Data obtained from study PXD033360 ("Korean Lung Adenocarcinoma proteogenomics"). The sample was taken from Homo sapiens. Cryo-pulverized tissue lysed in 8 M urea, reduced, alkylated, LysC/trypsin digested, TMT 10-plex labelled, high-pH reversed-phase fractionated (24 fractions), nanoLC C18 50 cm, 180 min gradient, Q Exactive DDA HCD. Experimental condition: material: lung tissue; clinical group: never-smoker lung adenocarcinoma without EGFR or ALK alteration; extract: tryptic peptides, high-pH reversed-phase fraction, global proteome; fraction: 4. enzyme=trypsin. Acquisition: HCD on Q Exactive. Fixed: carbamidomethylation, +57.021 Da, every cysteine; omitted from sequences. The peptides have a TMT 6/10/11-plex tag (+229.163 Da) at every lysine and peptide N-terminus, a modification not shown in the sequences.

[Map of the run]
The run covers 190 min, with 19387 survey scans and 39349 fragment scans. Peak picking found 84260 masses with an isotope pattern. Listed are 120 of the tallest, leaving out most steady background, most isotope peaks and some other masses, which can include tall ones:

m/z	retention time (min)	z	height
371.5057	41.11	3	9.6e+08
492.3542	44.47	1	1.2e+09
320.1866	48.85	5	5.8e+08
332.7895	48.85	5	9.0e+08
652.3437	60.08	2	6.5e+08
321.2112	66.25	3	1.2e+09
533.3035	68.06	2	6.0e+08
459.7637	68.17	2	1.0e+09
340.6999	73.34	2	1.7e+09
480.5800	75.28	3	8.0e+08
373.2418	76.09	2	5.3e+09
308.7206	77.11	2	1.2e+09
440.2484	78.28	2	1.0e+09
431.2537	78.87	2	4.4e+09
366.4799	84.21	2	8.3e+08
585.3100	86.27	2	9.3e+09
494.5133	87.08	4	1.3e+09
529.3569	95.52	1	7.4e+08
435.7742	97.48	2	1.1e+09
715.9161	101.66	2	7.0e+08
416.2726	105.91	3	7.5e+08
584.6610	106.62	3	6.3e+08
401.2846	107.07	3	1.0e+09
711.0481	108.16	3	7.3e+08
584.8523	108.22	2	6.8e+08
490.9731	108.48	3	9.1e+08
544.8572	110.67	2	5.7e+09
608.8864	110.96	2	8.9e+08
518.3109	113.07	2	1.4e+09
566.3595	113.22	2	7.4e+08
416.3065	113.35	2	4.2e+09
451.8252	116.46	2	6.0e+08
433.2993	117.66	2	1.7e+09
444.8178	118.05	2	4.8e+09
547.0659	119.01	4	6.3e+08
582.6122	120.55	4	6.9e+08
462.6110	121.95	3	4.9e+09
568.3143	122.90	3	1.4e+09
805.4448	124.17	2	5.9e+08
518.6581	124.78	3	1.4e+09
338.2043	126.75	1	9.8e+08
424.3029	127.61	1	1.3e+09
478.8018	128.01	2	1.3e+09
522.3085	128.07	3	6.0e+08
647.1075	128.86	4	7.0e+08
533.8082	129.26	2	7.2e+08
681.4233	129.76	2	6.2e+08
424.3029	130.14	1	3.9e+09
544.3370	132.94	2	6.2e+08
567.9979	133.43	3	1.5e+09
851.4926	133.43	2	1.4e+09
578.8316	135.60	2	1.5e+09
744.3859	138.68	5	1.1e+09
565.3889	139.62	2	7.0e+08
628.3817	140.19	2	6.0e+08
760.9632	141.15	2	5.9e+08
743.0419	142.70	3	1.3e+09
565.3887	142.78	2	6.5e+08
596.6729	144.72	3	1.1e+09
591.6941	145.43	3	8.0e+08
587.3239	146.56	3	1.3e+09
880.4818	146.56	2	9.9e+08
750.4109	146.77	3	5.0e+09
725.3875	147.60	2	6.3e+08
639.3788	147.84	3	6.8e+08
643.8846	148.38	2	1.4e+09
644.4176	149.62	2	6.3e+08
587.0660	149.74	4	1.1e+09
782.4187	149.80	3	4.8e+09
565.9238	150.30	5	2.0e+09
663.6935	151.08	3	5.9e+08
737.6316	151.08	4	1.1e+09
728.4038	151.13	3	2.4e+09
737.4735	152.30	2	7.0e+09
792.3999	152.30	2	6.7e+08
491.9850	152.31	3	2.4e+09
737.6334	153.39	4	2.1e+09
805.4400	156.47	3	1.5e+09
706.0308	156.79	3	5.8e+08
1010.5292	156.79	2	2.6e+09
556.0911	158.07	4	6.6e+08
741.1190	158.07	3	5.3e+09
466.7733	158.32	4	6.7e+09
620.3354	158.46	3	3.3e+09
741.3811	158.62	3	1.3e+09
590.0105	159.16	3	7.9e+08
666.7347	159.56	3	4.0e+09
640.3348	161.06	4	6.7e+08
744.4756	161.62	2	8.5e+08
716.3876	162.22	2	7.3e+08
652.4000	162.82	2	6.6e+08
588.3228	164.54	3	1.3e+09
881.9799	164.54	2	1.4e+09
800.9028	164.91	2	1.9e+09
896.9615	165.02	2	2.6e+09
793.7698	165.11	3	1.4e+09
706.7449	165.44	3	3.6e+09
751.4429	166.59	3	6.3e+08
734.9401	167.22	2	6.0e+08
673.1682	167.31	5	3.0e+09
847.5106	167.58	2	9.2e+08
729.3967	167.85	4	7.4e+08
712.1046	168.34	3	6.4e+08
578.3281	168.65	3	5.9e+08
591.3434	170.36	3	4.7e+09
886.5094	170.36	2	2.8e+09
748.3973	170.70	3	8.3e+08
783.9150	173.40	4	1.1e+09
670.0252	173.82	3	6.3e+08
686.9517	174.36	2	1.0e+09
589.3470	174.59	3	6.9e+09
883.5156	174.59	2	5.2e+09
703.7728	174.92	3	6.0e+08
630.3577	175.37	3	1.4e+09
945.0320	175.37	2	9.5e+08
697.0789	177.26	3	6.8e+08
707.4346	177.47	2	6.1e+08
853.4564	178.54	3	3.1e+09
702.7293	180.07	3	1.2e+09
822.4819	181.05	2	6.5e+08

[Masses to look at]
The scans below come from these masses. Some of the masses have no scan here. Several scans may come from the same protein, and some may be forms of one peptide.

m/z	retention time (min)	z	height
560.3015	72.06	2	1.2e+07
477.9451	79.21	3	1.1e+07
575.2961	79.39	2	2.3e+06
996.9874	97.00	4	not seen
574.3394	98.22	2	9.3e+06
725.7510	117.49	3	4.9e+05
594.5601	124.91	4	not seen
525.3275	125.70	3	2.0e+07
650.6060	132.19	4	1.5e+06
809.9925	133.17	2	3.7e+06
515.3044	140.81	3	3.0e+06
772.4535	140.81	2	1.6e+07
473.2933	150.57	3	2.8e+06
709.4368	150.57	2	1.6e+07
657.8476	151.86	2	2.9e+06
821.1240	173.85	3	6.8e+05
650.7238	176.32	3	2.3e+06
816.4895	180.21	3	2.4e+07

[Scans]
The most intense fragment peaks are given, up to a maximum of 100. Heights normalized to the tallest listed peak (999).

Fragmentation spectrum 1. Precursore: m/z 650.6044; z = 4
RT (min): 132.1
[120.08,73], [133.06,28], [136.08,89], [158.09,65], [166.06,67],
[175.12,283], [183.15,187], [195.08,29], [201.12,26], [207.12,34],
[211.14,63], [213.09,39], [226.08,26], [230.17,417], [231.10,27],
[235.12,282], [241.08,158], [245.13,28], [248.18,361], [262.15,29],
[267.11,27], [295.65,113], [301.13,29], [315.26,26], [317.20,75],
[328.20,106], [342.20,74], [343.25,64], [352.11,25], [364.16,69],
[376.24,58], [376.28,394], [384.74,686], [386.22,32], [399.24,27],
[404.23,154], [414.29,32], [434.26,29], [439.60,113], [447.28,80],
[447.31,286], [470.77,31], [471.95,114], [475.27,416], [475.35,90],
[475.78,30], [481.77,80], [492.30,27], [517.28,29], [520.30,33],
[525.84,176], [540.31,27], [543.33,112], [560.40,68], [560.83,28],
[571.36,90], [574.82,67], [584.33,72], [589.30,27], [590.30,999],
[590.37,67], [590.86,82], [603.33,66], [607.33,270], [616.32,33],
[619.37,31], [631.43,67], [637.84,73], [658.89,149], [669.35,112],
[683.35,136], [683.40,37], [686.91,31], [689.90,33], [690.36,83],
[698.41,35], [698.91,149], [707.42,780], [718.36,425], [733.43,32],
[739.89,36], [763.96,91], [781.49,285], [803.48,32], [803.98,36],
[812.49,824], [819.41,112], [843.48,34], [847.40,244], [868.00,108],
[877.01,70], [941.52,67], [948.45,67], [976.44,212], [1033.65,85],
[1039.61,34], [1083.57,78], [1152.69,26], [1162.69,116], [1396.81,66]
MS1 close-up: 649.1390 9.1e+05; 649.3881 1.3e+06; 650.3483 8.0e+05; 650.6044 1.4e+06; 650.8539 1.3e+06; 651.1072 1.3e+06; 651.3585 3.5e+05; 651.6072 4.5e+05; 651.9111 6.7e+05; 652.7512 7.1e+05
Match: SSADQEEPLPHELRPLPVLSR
Estimated confidence: almost certain, 99%
Other candidates: none
Source protein: Germinal-center associated nuclear protein (MCM3AP, O60318)
Peak assignments: y1 (175.12) | y2 (262.15) | y5 (571.36) | y7 (781.49) | y9++ (525.84) | y10++ (590.37) | y11++ (658.89) | y11+++ (439.60) | y12++ (707.42) | y12+++ (471.95) | y13++ (763.96) | y14++ (812.49) | y15++ (877.01) | y16++ (941.52) | b1 (317.20) | b2 (404.23) | b3 (475.27) | b4 (590.30) | b5 (718.36) | b6 (847.40) | b7 (976.44) | y1-NH3 (158.09) | y2-NH3 (245.13) | y9-NH3 (1033.65) | y10-NH3 (1162.69) | y12-NH3 (1396.81) | y12-H2O++ (698.41) | y12-NH3++ (698.91) | y14-H2O++ (803.48) | y14-NH3++ (803.98) | y15-H2O++ (868.00) | b2-H2O (386.22) | a2 (376.24) | a3 (447.28) | a5 (690.36) | a6 (819.41) | a7 (948.45) | internal-PL-CO (183.15) | internal-LS (201.12) | internal-PH-CO (207.12) | internal-PL (211.14) | internal-PH (235.12) | internal-HE (267.11) | internal-PHE (364.16) | whole tag (230.17) | y10++ iso1 (590.86)

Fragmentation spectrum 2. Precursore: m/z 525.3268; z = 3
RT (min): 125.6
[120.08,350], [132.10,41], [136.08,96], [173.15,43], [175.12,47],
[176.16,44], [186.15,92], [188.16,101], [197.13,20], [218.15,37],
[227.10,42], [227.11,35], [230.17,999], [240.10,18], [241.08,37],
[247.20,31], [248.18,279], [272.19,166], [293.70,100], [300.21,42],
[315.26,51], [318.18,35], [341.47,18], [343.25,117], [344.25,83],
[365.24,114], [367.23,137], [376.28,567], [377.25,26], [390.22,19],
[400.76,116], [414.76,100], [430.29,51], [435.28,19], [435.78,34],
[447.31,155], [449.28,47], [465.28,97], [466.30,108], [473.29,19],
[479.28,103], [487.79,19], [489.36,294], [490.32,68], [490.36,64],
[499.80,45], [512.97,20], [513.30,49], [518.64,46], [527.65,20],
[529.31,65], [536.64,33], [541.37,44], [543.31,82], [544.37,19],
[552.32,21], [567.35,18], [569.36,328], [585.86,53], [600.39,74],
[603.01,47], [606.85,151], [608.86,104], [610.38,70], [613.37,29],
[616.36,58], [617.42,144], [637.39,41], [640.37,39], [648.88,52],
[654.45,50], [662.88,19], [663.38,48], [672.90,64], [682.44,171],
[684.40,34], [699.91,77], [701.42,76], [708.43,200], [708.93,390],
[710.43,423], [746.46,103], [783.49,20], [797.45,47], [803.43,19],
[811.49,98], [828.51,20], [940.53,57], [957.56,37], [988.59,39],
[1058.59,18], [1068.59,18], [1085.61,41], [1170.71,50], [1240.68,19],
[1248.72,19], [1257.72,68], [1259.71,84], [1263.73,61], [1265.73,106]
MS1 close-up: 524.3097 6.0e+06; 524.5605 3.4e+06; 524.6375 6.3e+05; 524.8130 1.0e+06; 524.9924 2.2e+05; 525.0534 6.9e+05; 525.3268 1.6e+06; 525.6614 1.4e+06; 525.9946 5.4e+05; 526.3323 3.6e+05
Match: LSRLEEQLK
Estimated confidence: almost certain, 99%
Other candidates: none
Source protein: Early endosome antigen 1 (EEA1, Q15075)
Peak assignments: y1 (376.28) | y2 (489.36) | y3 (617.42) | y4 (746.46) | y6 (988.59) | y8++ (616.36) | b1 (343.25) | b2 (430.29) | b3++ (293.70) | b5 (828.51) | b5++ (414.76) | b6 (957.56) | b6++ (479.28) | b7 (1085.61) | b7++ (543.31) | y3-NH3 (600.39) | b3-NH3 (569.36) | b4-NH3 (682.44) | b5-NH3 (811.49) | b6-NH3 (940.53) | b7-NH3 (1068.59) | a1 (315.26) | whole tag (230.17)

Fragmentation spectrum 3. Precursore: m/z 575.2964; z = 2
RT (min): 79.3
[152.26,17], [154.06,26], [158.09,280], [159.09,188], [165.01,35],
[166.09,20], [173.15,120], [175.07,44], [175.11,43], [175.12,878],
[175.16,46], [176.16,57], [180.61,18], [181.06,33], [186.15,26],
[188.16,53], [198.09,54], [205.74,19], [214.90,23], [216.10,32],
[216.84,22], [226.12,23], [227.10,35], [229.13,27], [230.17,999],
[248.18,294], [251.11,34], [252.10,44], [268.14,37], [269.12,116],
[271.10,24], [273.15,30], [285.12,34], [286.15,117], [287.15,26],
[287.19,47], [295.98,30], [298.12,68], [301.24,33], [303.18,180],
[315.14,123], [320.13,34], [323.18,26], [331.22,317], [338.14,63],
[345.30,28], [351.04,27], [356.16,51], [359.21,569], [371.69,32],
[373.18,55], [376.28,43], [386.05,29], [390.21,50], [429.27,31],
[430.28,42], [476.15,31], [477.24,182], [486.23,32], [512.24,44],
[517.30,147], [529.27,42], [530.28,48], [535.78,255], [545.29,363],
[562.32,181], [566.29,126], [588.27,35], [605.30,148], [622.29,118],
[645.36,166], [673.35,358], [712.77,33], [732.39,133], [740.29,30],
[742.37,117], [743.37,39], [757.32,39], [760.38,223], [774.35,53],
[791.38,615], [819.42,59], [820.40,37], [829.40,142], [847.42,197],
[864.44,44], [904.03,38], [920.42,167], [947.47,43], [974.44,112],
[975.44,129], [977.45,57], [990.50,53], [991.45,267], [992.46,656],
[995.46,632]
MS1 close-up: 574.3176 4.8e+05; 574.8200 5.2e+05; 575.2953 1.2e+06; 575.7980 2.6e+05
Match: EWQSSQR
Estimated confidence: almost certain, 99%
Other candidates: none
Source protein: Early endosome antigen 1 (EEA1, Q15075)
Peak assignments: y1 (175.12) | y2 (303.18) | y3 (390.21) | y4 (477.24) | y5 (605.30) | y6 (791.38) | b1 (359.21) | b2 (545.29) | b3 (673.35) | b4 (760.38) | b5 (847.42) | y1-NH3 (158.09) | y2-NH3 (286.15) | y3-NH3 (373.18) | y5-NH3 (588.27) | y6-NH3 (774.35) | b4-H2O (742.37) | b5-H2O (829.40) | a1 (331.22) | a2 (517.30) | a3 (645.36) | a4 (732.39) | a5 (819.42) | parent-H2O++ (566.29) | internal-SS (175.07) | internal-QS-H2O (198.09) | internal-QS (216.10) | internal-WQ-CO (287.15) | internal-WQ (315.14) | immonium W (159.09) | whole tag (230.17)

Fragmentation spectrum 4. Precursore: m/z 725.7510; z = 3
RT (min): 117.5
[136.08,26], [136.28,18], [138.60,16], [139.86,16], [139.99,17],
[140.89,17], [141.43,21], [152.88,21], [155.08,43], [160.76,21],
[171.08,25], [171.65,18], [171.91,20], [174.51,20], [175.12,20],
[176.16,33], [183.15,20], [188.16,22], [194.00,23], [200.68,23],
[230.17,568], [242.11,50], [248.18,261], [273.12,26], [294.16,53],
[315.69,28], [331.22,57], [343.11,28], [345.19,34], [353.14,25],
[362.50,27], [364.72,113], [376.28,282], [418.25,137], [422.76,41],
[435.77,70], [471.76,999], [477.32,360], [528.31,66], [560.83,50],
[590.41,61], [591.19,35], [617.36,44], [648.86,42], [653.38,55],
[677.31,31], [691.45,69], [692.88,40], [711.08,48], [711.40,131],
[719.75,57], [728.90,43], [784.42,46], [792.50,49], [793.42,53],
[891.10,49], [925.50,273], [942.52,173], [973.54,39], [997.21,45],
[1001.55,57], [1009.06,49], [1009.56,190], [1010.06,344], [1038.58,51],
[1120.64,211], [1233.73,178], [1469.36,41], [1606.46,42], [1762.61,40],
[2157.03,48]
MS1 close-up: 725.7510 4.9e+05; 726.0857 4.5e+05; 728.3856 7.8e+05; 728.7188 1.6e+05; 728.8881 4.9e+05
Match: TSPGRVDLPGSSTTLTK
Estimated confidence: almost certain, 99%
Other candidates: none
Source protein: Sorbin and SH3 domain-containing protein 2 (SORBS2, O94875)
Peak assignments: y1 (376.28) | y2 (477.32) | y3 (590.41) | y4 (691.45) | y5 (792.50) | y9 (1120.64) | y9++ (560.83) | y10 (1233.73) | y10++ (617.36) | b1 (331.22) | b2 (418.25) | b5++ (364.72) | b7 (942.52) | b7++ (471.76) | b8++ (528.31) | b11++ (648.86) | b14++ (793.42) | b5-NH3 (711.40) | b7-NH3 (925.50) | b8-NH3 (1038.58) | b14-H2O++ (784.42) | parent-H2O+++ (719.75) | internal-PG (155.08) | internal-SPG (242.11) | whole tag (230.17)

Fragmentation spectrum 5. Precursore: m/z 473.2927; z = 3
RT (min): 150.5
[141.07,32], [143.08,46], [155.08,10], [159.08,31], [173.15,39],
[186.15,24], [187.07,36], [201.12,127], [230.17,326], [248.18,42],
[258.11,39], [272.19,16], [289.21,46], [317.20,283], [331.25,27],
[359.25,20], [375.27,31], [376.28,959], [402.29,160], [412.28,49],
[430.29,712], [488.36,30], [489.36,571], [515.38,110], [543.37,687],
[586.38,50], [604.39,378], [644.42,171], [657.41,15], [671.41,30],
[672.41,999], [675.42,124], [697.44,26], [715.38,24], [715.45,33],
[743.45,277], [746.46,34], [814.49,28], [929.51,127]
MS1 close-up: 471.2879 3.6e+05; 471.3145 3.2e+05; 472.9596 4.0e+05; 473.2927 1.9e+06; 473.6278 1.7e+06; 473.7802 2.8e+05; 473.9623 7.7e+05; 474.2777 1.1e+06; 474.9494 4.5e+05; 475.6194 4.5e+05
Match: ISLEEQLK
Estimated confidence: highly likely, 95%
Other candidates: none
Source protein: Rab GTPase-binding effector protein 1 (RABEP1, Q15276)
Peak assignments: y1 (376.28) | y2 (489.36) | y4 (746.46) | b2 (430.29) | b3 (543.37) | b4 (672.41) | b6 (929.51) | y1-NH3 (359.25) | b2-H2O (412.28) | a2 (402.29) | a3 (515.38) | a4 (644.42) | internal-SL (201.12) | internal-EQ (258.11) | whole tag (230.17)

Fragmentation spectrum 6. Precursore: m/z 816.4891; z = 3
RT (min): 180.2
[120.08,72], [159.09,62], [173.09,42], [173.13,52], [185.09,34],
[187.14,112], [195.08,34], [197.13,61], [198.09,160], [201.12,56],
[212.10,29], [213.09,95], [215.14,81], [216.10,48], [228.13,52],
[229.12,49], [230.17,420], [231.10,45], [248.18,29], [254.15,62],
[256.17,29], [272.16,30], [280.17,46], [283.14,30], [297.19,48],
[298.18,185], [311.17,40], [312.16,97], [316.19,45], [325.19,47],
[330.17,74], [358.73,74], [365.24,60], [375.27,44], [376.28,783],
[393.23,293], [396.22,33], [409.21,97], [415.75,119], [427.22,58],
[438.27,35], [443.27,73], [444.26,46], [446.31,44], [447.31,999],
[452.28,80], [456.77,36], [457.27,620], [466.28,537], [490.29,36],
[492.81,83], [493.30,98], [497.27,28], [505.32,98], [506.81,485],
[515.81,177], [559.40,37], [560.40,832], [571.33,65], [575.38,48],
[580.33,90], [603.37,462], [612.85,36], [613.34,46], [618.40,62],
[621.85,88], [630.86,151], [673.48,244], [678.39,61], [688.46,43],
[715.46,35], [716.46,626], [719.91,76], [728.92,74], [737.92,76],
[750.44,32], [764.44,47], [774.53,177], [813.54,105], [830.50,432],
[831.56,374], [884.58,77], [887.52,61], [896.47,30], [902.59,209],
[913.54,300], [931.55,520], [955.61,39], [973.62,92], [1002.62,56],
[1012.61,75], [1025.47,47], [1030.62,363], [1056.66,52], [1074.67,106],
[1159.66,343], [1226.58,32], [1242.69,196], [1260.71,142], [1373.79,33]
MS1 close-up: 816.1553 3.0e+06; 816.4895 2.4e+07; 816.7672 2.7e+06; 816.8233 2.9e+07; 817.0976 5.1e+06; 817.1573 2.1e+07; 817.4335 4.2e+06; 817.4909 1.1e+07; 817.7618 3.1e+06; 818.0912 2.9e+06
Match: YPLLNTVETLTAAGTLIAK
Estimated confidence: almost certain, 99%
Other candidates: none
Source protein: Rho GTPase-activating protein 45 (ARHGAP45, Q92619)
Peak assignments: y1 (376.28) | y2 (447.31) | y3 (560.40) | y4 (673.48) | y5 (774.53) | y6 (831.56) | y7 (902.59) | y8 (973.62) | y9 (1074.67) | b1 (393.23) | b2 (490.29) | b3 (603.37) | b4 (716.46) | b5 (830.50) | b6 (931.55) | b7 (1030.62) | b8 (1159.66) | b9 (1260.71) | b10 (1373.79) | y6-H2O (813.54) | y7-H2O (884.58) | y8-H2O (955.61) | y9-H2O (1056.66) | y13-NH3++ (750.44) | b6-H2O (913.54) | b7-H2O (1012.61) | b9-H2O (1242.69) | a1 (365.24) | a3 (575.38) | a4 (688.46) | a7 (1002.62) | internal-TA (173.09) | internal-TV-CO (173.13) | internal-TL-CO (187.14) | internal-TL-H2O (197.13) | internal-NT-H2O (198.09) | internal-TV (201.12) | internal-ET-H2O (213.09) | internal-TL (215.14) | internal-NT (216.10) | internal-LN (228.13) | internal-VE (229.12) | internal-ET (231.10) | internal-GTL-H2O (254.15) | internal-GTL (272.16) | internal-TLT-H2O (298.18) | internal-TVE-H2O (312.16) | internal-TLT (316.19) | internal-TVE (330.17) | internal-PLLN (438.27) | whole tag (230.17)

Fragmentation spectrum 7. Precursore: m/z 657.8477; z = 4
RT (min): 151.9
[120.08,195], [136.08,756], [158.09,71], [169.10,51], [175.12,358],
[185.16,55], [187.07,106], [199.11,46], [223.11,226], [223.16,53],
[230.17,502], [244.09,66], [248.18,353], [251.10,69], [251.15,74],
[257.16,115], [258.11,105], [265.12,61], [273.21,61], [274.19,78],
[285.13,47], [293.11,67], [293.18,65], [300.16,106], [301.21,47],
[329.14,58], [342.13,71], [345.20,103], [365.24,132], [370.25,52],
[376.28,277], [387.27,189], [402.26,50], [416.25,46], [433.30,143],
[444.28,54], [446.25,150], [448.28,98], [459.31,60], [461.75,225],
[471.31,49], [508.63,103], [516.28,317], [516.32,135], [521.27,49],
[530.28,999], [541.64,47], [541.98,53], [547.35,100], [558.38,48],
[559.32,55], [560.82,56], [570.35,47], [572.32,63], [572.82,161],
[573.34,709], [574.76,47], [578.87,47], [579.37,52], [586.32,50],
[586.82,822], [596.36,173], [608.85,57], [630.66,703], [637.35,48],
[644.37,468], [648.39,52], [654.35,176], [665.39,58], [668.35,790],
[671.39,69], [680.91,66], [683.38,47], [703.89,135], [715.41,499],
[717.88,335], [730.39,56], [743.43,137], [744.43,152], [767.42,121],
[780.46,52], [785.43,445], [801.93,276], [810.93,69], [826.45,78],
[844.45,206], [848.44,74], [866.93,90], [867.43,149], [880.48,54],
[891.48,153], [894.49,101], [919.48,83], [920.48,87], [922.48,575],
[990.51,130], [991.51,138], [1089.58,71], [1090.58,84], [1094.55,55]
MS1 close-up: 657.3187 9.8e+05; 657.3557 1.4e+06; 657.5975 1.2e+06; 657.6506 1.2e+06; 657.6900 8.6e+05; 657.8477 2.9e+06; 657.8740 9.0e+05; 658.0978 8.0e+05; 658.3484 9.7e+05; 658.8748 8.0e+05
Match: DTPLEHHLYVVSYEAAGEIVR with an M+1 precursor
Estimated confidence: almost certain, 99%
Other candidates: none
Source protein: Dipeptidyl peptidase 9 (DPP9, Q86TI2)
Peak assignments: y1 (175.12) | y2 (274.19) | y3 (387.27) | y4 (516.32) | y5 (573.34) | y6 (644.37) | y7 (715.41) | y8 (844.45) | y10 (1094.55) | b1 (345.20) | b2 (446.25) | b5 (785.43) | b6 (922.48) | b6++ (461.75) | b7++ (530.28) | b8++ (586.82) | b9++ (668.35) | b10++ (717.88) | b11++ (767.42) | b12++ (810.93) | y1-NH3 (158.09) | y2-NH3 (257.16) | y3-NH3 (370.25) | y8-H2O (826.45) | b7-H2O++ (521.27) | b12-H2O++ (801.93) | a6 (894.49) | internal-GE (187.07) | internal-TP (199.11) | internal-SY-CO (223.11) | internal-HL-CO (223.16) | internal-SY (251.10) | internal-HL (251.15) | internal-AGE (258.11) | internal-YE-CO (265.12) | internal-YE (293.11) | internal-GEI (300.16) | internal-EAAG (329.14) | immonium Y (136.08) | whole tag (230.17)

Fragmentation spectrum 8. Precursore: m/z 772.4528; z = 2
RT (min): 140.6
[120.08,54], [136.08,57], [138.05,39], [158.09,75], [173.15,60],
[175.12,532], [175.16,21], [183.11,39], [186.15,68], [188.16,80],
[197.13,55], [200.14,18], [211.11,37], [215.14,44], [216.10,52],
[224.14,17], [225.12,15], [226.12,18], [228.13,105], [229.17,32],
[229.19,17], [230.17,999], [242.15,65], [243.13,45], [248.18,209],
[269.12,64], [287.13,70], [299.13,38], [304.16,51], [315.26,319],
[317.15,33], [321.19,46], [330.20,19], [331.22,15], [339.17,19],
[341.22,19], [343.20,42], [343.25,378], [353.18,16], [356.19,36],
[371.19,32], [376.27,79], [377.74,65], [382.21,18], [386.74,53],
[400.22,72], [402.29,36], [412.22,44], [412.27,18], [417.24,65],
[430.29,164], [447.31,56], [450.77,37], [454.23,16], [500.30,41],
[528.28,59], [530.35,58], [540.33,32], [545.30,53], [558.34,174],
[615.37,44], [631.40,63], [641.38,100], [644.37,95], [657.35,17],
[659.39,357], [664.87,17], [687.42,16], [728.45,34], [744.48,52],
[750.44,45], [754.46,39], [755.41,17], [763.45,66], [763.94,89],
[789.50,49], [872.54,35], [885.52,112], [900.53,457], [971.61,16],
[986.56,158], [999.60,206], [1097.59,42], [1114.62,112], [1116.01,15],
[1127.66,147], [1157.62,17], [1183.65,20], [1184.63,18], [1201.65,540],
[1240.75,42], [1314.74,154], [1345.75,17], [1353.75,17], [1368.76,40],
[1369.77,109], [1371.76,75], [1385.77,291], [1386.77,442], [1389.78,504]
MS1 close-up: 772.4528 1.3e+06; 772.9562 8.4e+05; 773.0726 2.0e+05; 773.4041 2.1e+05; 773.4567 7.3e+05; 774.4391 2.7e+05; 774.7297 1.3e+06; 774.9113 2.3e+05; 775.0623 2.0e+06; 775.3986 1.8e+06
Match: LSQTLQVQLER
Estimated confidence: almost certain, 99%
Other candidates: none
Source protein: Rab GTPase-binding effector protein 1 (RABEP1, Q15276)
Peak assignments: y1 (175.12) | y2 (304.16) | y3 (417.24) | y4 (545.30) | y5 (644.37) | y7 (885.52) | y8 (986.56) | y9 (1114.62) | y10 (1201.65) | b1 (343.25) | b2 (430.29) | b3 (558.34) | b4 (659.39) | b6 (900.53) | b7 (999.60) | b8 (1127.66) | b9 (1240.75) | y1-NH3 (158.09) | y2-NH3 (287.13) | y3-NH3 (400.22) | y4-NH3 (528.28) | y6-NH3 (755.41) | y9-NH3 (1097.59) | y10-H2O (1183.65) | y10-NH3 (1184.63) | b2-H2O (412.27) | b3-H2O (540.33) | b4-H2O (641.38) | b5-H2O (754.46) | a1 (315.26) | a2 (402.29) | a3 (530.35) | a4 (631.40) | a6 (872.54) | a7 (971.61) | parent-H2O++ (763.45) | parent-NH3++ (763.94) | internal-TL-H2O (197.13) | internal-QV-CO (200.14) | internal-TL (215.14) | internal-SQ (216.10) | internal-LE-H2O (225.12) | internal-QV (228.13) | internal-LQ (242.15) | internal-LE (243.13) | internal-SQT-H2O (299.13) | internal-SQT (317.15) | internal-LQV (341.22) | internal-QTL (343.20) | internal-QLE-H2O (353.18) | internal-QVQ (356.19) | internal-QLE (371.19) | whole tag (230.17)

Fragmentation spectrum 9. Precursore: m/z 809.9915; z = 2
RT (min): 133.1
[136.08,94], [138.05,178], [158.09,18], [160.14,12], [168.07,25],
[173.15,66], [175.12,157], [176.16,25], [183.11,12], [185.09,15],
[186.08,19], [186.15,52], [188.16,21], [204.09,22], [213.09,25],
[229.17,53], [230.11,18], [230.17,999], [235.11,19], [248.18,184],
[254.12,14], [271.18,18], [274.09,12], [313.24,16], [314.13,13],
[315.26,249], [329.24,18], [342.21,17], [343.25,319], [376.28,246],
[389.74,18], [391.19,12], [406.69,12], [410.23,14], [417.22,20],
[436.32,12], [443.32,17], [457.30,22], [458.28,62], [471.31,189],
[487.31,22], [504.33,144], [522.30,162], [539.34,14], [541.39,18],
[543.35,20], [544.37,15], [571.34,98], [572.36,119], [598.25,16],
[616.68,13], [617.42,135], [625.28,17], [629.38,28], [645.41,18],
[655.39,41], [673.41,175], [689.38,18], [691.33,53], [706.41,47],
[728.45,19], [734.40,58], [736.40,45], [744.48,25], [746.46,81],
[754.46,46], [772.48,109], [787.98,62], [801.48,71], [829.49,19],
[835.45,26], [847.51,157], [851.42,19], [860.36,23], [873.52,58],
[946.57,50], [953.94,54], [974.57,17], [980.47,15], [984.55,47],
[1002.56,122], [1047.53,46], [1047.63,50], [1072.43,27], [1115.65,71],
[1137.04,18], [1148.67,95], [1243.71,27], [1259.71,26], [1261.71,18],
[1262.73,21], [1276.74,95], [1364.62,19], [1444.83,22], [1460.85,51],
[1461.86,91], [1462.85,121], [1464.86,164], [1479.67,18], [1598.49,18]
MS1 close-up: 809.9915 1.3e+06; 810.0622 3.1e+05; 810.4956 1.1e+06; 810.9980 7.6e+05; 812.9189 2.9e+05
Match: IQTTVTELQK
Estimated confidence: almost certain, 99%
Other candidates: none
Source protein: Early endosome antigen 1 (EEA1, Q15075)
Peak assignments: y1 (376.28) | y2 (504.33) | y3 (617.42) | y4 (746.46) | y5 (847.51) | y6 (946.57) | y7 (1047.63) | y8 (1148.67) | y9 (1276.74) | b1 (343.25) | b2 (471.31) | b3 (572.36) | b4 (673.41) | b5 (772.48) | b6 (873.52) | b7 (1002.56) | b8 (1115.65) | b9 (1243.71) | y2-NH3 (487.31) | y4-H2O (728.45) | y5-H2O (829.49) | y9-NH3 (1259.71) | b4-H2O (655.39) | b5-H2O (754.46) | b7-H2O (984.55) | a1 (315.26) | a2 (443.32) | a3 (544.37) | a4 (645.41) | a5 (744.48) | a7 (974.57) | parent-NH3++ (801.48) | internal-QT (230.11) | whole tag (230.17)

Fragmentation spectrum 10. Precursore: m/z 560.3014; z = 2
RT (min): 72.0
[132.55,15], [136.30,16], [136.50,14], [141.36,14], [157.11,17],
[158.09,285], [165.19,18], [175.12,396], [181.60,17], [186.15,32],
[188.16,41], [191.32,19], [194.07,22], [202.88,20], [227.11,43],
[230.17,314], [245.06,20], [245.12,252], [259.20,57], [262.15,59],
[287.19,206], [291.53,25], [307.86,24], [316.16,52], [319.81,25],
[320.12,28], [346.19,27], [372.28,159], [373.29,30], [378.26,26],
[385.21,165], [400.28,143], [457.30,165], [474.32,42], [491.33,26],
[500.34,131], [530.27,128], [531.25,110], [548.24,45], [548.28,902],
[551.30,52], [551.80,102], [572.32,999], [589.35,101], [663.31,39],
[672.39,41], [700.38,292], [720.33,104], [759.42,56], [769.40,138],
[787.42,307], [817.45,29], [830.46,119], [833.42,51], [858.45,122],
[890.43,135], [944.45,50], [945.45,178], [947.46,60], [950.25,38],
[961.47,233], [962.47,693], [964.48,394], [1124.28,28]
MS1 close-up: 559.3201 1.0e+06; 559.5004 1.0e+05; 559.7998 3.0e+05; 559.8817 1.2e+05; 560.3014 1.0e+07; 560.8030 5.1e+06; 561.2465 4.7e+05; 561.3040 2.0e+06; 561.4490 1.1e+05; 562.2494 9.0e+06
Match: GLGDQSASR
Estimated confidence: almost certain, 99%
Other candidates: none
Source protein: Sorbin and SH3 domain-containing protein 2 (SORBS2, O94875)
Peak assignments: y1 (175.12) | y2 (262.15) | y5 (548.28) | y6 (663.31) | y7 (720.33) | y8 (833.42) | b1 (287.19) | b2 (400.28) | b3 (457.30) | b4 (572.32) | b5 (700.38) | b6 (787.42) | b7 (858.45) | y1-H2O (157.11) | y1-NH3 (158.09) | y2-NH3 (245.12) | y3-NH3 (316.16) | y5-H2O (530.27) | y5-NH3 (531.25) | b6-H2O (769.40) | a1 (259.20) | a2 (372.28) | a5 (672.39) | a6 (759.42) | a7 (830.46) | parent-H2O++ (551.30) | whole tag (230.17)

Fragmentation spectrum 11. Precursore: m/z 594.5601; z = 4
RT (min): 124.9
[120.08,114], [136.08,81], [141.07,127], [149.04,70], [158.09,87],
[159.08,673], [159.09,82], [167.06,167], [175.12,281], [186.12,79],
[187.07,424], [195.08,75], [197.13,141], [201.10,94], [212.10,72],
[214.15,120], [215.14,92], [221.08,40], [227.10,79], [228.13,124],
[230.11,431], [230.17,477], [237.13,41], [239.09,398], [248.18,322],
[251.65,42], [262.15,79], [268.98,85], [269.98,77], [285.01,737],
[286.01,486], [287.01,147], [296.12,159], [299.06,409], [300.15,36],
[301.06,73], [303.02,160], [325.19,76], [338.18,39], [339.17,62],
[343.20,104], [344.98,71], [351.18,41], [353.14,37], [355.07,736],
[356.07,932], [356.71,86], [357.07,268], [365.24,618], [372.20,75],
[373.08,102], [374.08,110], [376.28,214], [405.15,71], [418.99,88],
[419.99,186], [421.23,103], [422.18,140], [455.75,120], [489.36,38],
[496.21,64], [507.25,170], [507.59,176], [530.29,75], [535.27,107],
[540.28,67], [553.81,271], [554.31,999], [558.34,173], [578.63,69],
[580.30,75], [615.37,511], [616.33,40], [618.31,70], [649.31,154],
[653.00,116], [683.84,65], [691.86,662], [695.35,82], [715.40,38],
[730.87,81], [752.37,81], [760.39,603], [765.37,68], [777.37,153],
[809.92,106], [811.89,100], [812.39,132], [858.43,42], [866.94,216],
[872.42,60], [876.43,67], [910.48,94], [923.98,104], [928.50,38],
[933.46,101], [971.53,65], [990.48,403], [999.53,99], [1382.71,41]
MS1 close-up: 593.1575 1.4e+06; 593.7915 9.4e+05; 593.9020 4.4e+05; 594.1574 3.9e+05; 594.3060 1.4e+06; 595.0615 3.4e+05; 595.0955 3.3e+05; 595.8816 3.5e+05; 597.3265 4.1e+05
Match: DALTQINVHYGGVQNLCSR with an M+1 precursor
Estimated confidence: highly likely, 90%
Other candidates: none
Source protein: Plasma membrane calcium-transporting ATPase 4 (ATP2B4, P23634)
Peak assignments: y1 (175.12) | y2 (262.15) | y3 (422.18) | y4 (535.27) | y5 (649.31) | y6 (777.37) | y7 (876.43) | y8 (933.46) | y9 (990.48) | y1-NH3 (158.09) | y3-NH3 (405.15) | y7-H2O (858.43) | immonium Y (136.08) | whole tag (230.17)

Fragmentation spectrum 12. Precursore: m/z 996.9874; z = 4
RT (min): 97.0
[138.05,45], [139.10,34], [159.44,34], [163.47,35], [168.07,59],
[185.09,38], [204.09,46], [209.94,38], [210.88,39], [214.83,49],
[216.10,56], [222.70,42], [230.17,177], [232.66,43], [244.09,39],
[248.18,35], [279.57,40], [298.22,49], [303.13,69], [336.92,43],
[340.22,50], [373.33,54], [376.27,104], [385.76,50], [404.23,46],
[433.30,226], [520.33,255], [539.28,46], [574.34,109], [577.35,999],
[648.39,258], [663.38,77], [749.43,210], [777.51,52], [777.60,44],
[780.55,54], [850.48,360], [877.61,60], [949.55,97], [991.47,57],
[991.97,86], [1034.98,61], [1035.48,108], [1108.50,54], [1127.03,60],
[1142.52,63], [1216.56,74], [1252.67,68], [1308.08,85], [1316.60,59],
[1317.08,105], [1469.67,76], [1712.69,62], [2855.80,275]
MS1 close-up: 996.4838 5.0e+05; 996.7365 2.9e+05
Match: SSGISSQNSSTSDGDRSVSSQSSSSVSSQVTTAGSGK with an M+3 precursor
Estimated confidence: highly likely, 85%
Other candidates: none
Source protein: CDKN2A-interacting protein (CDKN2AIP, Q9NXV6)
Peak assignments: y1 (376.27) | y2 (433.30) | y3 (520.33) | y4 (577.35) | y5 (648.39) | y6 (749.43) | y7 (850.48) | y8 (949.55) | b2 (404.23) | b4 (574.34) | b18++ (991.47) | b19++ (1034.98) | b21++ (1142.52) | b25++ (1316.60) | b25-NH3++ (1308.08) | parent-NH3++++ (991.97) | internal-SQ (216.10) | internal-SSQ (303.13) | whole tag (230.17) | b19++ iso1 (1035.48)

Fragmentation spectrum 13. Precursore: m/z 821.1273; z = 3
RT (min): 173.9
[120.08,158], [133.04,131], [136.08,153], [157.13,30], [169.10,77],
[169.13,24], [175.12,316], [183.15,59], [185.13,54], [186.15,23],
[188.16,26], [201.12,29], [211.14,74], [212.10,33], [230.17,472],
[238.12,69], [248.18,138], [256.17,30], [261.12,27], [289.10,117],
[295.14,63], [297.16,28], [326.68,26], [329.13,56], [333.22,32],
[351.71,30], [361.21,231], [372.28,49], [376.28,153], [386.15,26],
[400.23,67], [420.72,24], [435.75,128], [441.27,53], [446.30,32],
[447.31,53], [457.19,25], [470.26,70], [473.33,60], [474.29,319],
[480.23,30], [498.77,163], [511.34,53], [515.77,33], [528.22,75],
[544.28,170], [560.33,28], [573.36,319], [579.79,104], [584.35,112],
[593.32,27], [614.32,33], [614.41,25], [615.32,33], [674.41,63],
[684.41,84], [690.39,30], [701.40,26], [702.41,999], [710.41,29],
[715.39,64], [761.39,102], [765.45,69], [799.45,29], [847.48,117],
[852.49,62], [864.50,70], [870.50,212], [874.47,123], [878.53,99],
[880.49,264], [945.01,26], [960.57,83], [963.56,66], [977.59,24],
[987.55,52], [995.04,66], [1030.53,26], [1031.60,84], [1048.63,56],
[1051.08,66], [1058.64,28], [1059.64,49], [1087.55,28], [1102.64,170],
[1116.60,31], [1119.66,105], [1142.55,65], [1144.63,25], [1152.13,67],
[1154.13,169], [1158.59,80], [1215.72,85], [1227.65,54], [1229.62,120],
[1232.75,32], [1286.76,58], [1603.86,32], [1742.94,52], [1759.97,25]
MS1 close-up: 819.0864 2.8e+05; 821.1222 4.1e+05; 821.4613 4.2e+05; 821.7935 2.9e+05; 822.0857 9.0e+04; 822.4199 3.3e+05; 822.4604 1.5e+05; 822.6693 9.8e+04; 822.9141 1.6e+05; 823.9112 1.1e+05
Match: MLVEPACGAALAAIYSGLLRR
Estimated confidence: almost certain, 99%
Other candidates: none
Source protein: Serine dehydratase-like (SDSL, Q96GA7)
Peak assignments: y1 (175.12) | y5 (614.41) | y7 (864.50) | y8 (977.59) | y9 (1048.63) | y10 (1119.66) | y10++ (560.33) | y11 (1232.75) | y17 (1759.97) | y17++ (880.49) | y18++ (945.01) | y20++ (1051.08) | b1 (361.21) | b2 (474.29) | b3 (573.36) | b4 (702.41) | b5 (799.45) | b6 (870.50) | b7 (1030.53) | b8 (1087.55) | b9 (1158.59) | b10 (1229.62) | y6-NH3 (684.41) | y7-NH3 (847.48) | y8-NH3 (960.57) | y9-NH3 (1031.60) | y10-NH3 (1102.64) | y11-NH3 (1215.72) | y12-NH3 (1286.76) | b6-H2O (852.49) | b15-H2O (1742.94) | a1 (333.22) | a2 (446.30) | a4 (674.41) | internal-AL-CO (157.13) | internal-PA (169.10) | internal-AL (185.13) | internal-AAL (256.17) | internal-ACG (289.10) | internal-PAC (329.13) | internal-PACG (386.15) | internal-PACGA (457.19) | internal-PACGAA (528.22) | immonium C(cam) (133.04) | immonium Y (136.08) | whole tag (230.17)

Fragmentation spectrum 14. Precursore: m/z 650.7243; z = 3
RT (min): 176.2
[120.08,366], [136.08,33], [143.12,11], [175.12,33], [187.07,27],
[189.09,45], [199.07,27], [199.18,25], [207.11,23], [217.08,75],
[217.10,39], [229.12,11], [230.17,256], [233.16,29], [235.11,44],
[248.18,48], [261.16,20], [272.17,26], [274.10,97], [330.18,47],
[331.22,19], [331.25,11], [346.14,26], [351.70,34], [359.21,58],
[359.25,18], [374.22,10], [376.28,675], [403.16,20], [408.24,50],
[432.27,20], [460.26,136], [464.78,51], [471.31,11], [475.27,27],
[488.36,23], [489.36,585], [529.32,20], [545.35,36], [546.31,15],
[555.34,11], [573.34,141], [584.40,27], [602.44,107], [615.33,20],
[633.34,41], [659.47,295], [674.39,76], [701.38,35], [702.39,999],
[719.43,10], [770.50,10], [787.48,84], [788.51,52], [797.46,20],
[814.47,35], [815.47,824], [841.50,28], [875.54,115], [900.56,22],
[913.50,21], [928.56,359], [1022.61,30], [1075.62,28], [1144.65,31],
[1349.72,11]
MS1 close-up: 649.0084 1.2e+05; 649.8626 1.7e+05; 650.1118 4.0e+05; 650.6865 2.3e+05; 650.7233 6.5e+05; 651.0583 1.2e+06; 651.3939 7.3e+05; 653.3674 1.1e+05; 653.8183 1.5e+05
Match: ETIEILFSEGLIK
Estimated confidence: almost certain, 99%
Other candidates: none
Source protein: Exosome RNA helicase MTR4 (MTREX, P42285)
Peak assignments: y1 (376.28) | y2 (489.36) | y3 (602.44) | y4 (659.47) | y5 (788.51) | y6 (875.54) | y7 (1022.61) | b1 (359.21) | b2 (460.26) | b3 (573.34) | b4 (702.39) | b5 (815.47) | b6 (928.56) | b7 (1075.62) | y1-NH3 (359.25) | y5-H2O (770.50) | y12-H2O++ (787.48) | b3-H2O (555.34) | b5-H2O (797.46) | b8-H2O (1144.65) | a1 (331.22) | a2 (432.27) | a3 (545.35) | a4 (674.39) | a6 (900.56) | internal-EG (187.07) | internal-SE-CO (189.09) | internal-SE-H2O (199.07) | internal-FS-CO (207.11) | internal-SE (217.08) | internal-FS-H2O (217.10) | internal-LF-CO (233.16) | internal-FS (235.11) | internal-LF (261.16) | internal-SEG (274.10) | immonium F (120.08) | whole tag (230.17)

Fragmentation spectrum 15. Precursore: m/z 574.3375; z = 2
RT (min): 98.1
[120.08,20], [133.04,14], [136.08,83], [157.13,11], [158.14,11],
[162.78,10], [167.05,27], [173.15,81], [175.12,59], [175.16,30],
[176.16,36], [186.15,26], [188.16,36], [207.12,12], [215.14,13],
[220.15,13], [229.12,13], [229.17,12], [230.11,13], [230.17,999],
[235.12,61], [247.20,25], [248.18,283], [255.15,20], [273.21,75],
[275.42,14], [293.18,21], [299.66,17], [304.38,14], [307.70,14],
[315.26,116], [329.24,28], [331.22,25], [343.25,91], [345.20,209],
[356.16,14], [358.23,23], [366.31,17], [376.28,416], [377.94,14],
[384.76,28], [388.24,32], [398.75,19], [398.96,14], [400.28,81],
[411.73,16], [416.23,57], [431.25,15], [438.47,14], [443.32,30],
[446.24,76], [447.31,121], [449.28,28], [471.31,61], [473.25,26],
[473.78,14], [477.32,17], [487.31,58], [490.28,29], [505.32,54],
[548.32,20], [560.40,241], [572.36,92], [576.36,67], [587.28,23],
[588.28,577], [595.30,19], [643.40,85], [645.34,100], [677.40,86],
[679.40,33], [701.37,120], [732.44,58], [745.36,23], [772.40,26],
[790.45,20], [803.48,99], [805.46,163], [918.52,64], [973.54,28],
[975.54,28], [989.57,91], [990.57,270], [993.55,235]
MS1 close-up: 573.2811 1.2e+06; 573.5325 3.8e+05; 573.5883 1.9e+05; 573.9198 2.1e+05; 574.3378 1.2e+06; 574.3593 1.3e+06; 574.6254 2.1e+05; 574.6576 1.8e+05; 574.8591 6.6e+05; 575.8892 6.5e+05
Match: DAGDLAK
Estimated confidence: almost certain, 99%
Other candidates: none
Source protein: Exosome RNA helicase MTR4 (MTREX, P42285)
Peak assignments: y1 (376.28) | y2 (447.31) | y3 (560.40) | y5 (732.44) | y6 (803.48) | b1 (345.20) | b2 (416.23) | b3 (473.25) | b4 (588.28) | b5 (701.37) | b6 (772.40) | a2 (388.24) | whole tag (230.17)

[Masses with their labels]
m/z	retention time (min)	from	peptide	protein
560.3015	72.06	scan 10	GLGDQSASR	SORBS2
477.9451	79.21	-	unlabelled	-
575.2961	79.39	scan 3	EWQSSQR	EEA1
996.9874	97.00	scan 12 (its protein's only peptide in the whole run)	SSGISSQNSSTSDGDRSVSSQSSSSVSSQVTTAGSGK with an M+3 precursor	CDKN2AIP (rests on one peptide)
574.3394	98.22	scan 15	DAGDLAK	MTREX
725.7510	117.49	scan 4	TSPGRVDLPGSSTTLTK	SORBS2
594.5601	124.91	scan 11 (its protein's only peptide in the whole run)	DALTQINVHYGGVQNLCSR with an M+1 precursor	ATP2B4 (rests on one peptide)
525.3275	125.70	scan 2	LSRLEEQLK	EEA1
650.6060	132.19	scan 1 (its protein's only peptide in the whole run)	SSADQEEPLPHELRPLPVLSR	MCM3AP (rests on one peptide)
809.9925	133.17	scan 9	IQTTVTELQK	EEA1
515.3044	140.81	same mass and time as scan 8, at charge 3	LSQTLQVQLER	RABEP1
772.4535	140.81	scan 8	LSQTLQVQLER	RABEP1
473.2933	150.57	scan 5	ISLEEQLK	RABEP1
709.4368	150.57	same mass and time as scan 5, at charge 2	ISLEEQLK	RABEP1
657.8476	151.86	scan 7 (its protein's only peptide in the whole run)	DTPLEHHLYVVSYEAAGEIVR with an M+1 precursor	DPP9 (rests on one peptide)
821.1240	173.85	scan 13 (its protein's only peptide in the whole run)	MLVEPACGAALAAIYSGLLRR	SDSL (rests on one peptide)
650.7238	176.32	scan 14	ETIEILFSEGLIK	MTREX
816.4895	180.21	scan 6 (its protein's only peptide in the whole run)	YPLLNTVETLTAAGTLIAK	ARHGAP45 (rests on one peptide)

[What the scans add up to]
- Scans 2, 3 and 9: 3 peptides of Early endosome antigen 1 (EEA1, Q15075). These scans cover residues 462-470, 834-843 and 1256-1262 of its 1411 residues.
- Scans 4 and 10: 2 peptides of Sorbin and SH3 domain-containing protein 2 (SORBS2, O94875). These scans cover residues 268-293 of its 1100 residues.
- Scans 5 and 8: 2 peptides of Rab GTPase-binding effector protein 1 (RABEP1, Q15276). These scans cover residues 777-784 and 824-834 of its 862 residues.
- Scans 14 and 15: 2 peptides of Exosome RNA helicase MTR4 (MTREX, P42285). These scans cover residues 352-358 and 465-477 of its 1042 residues.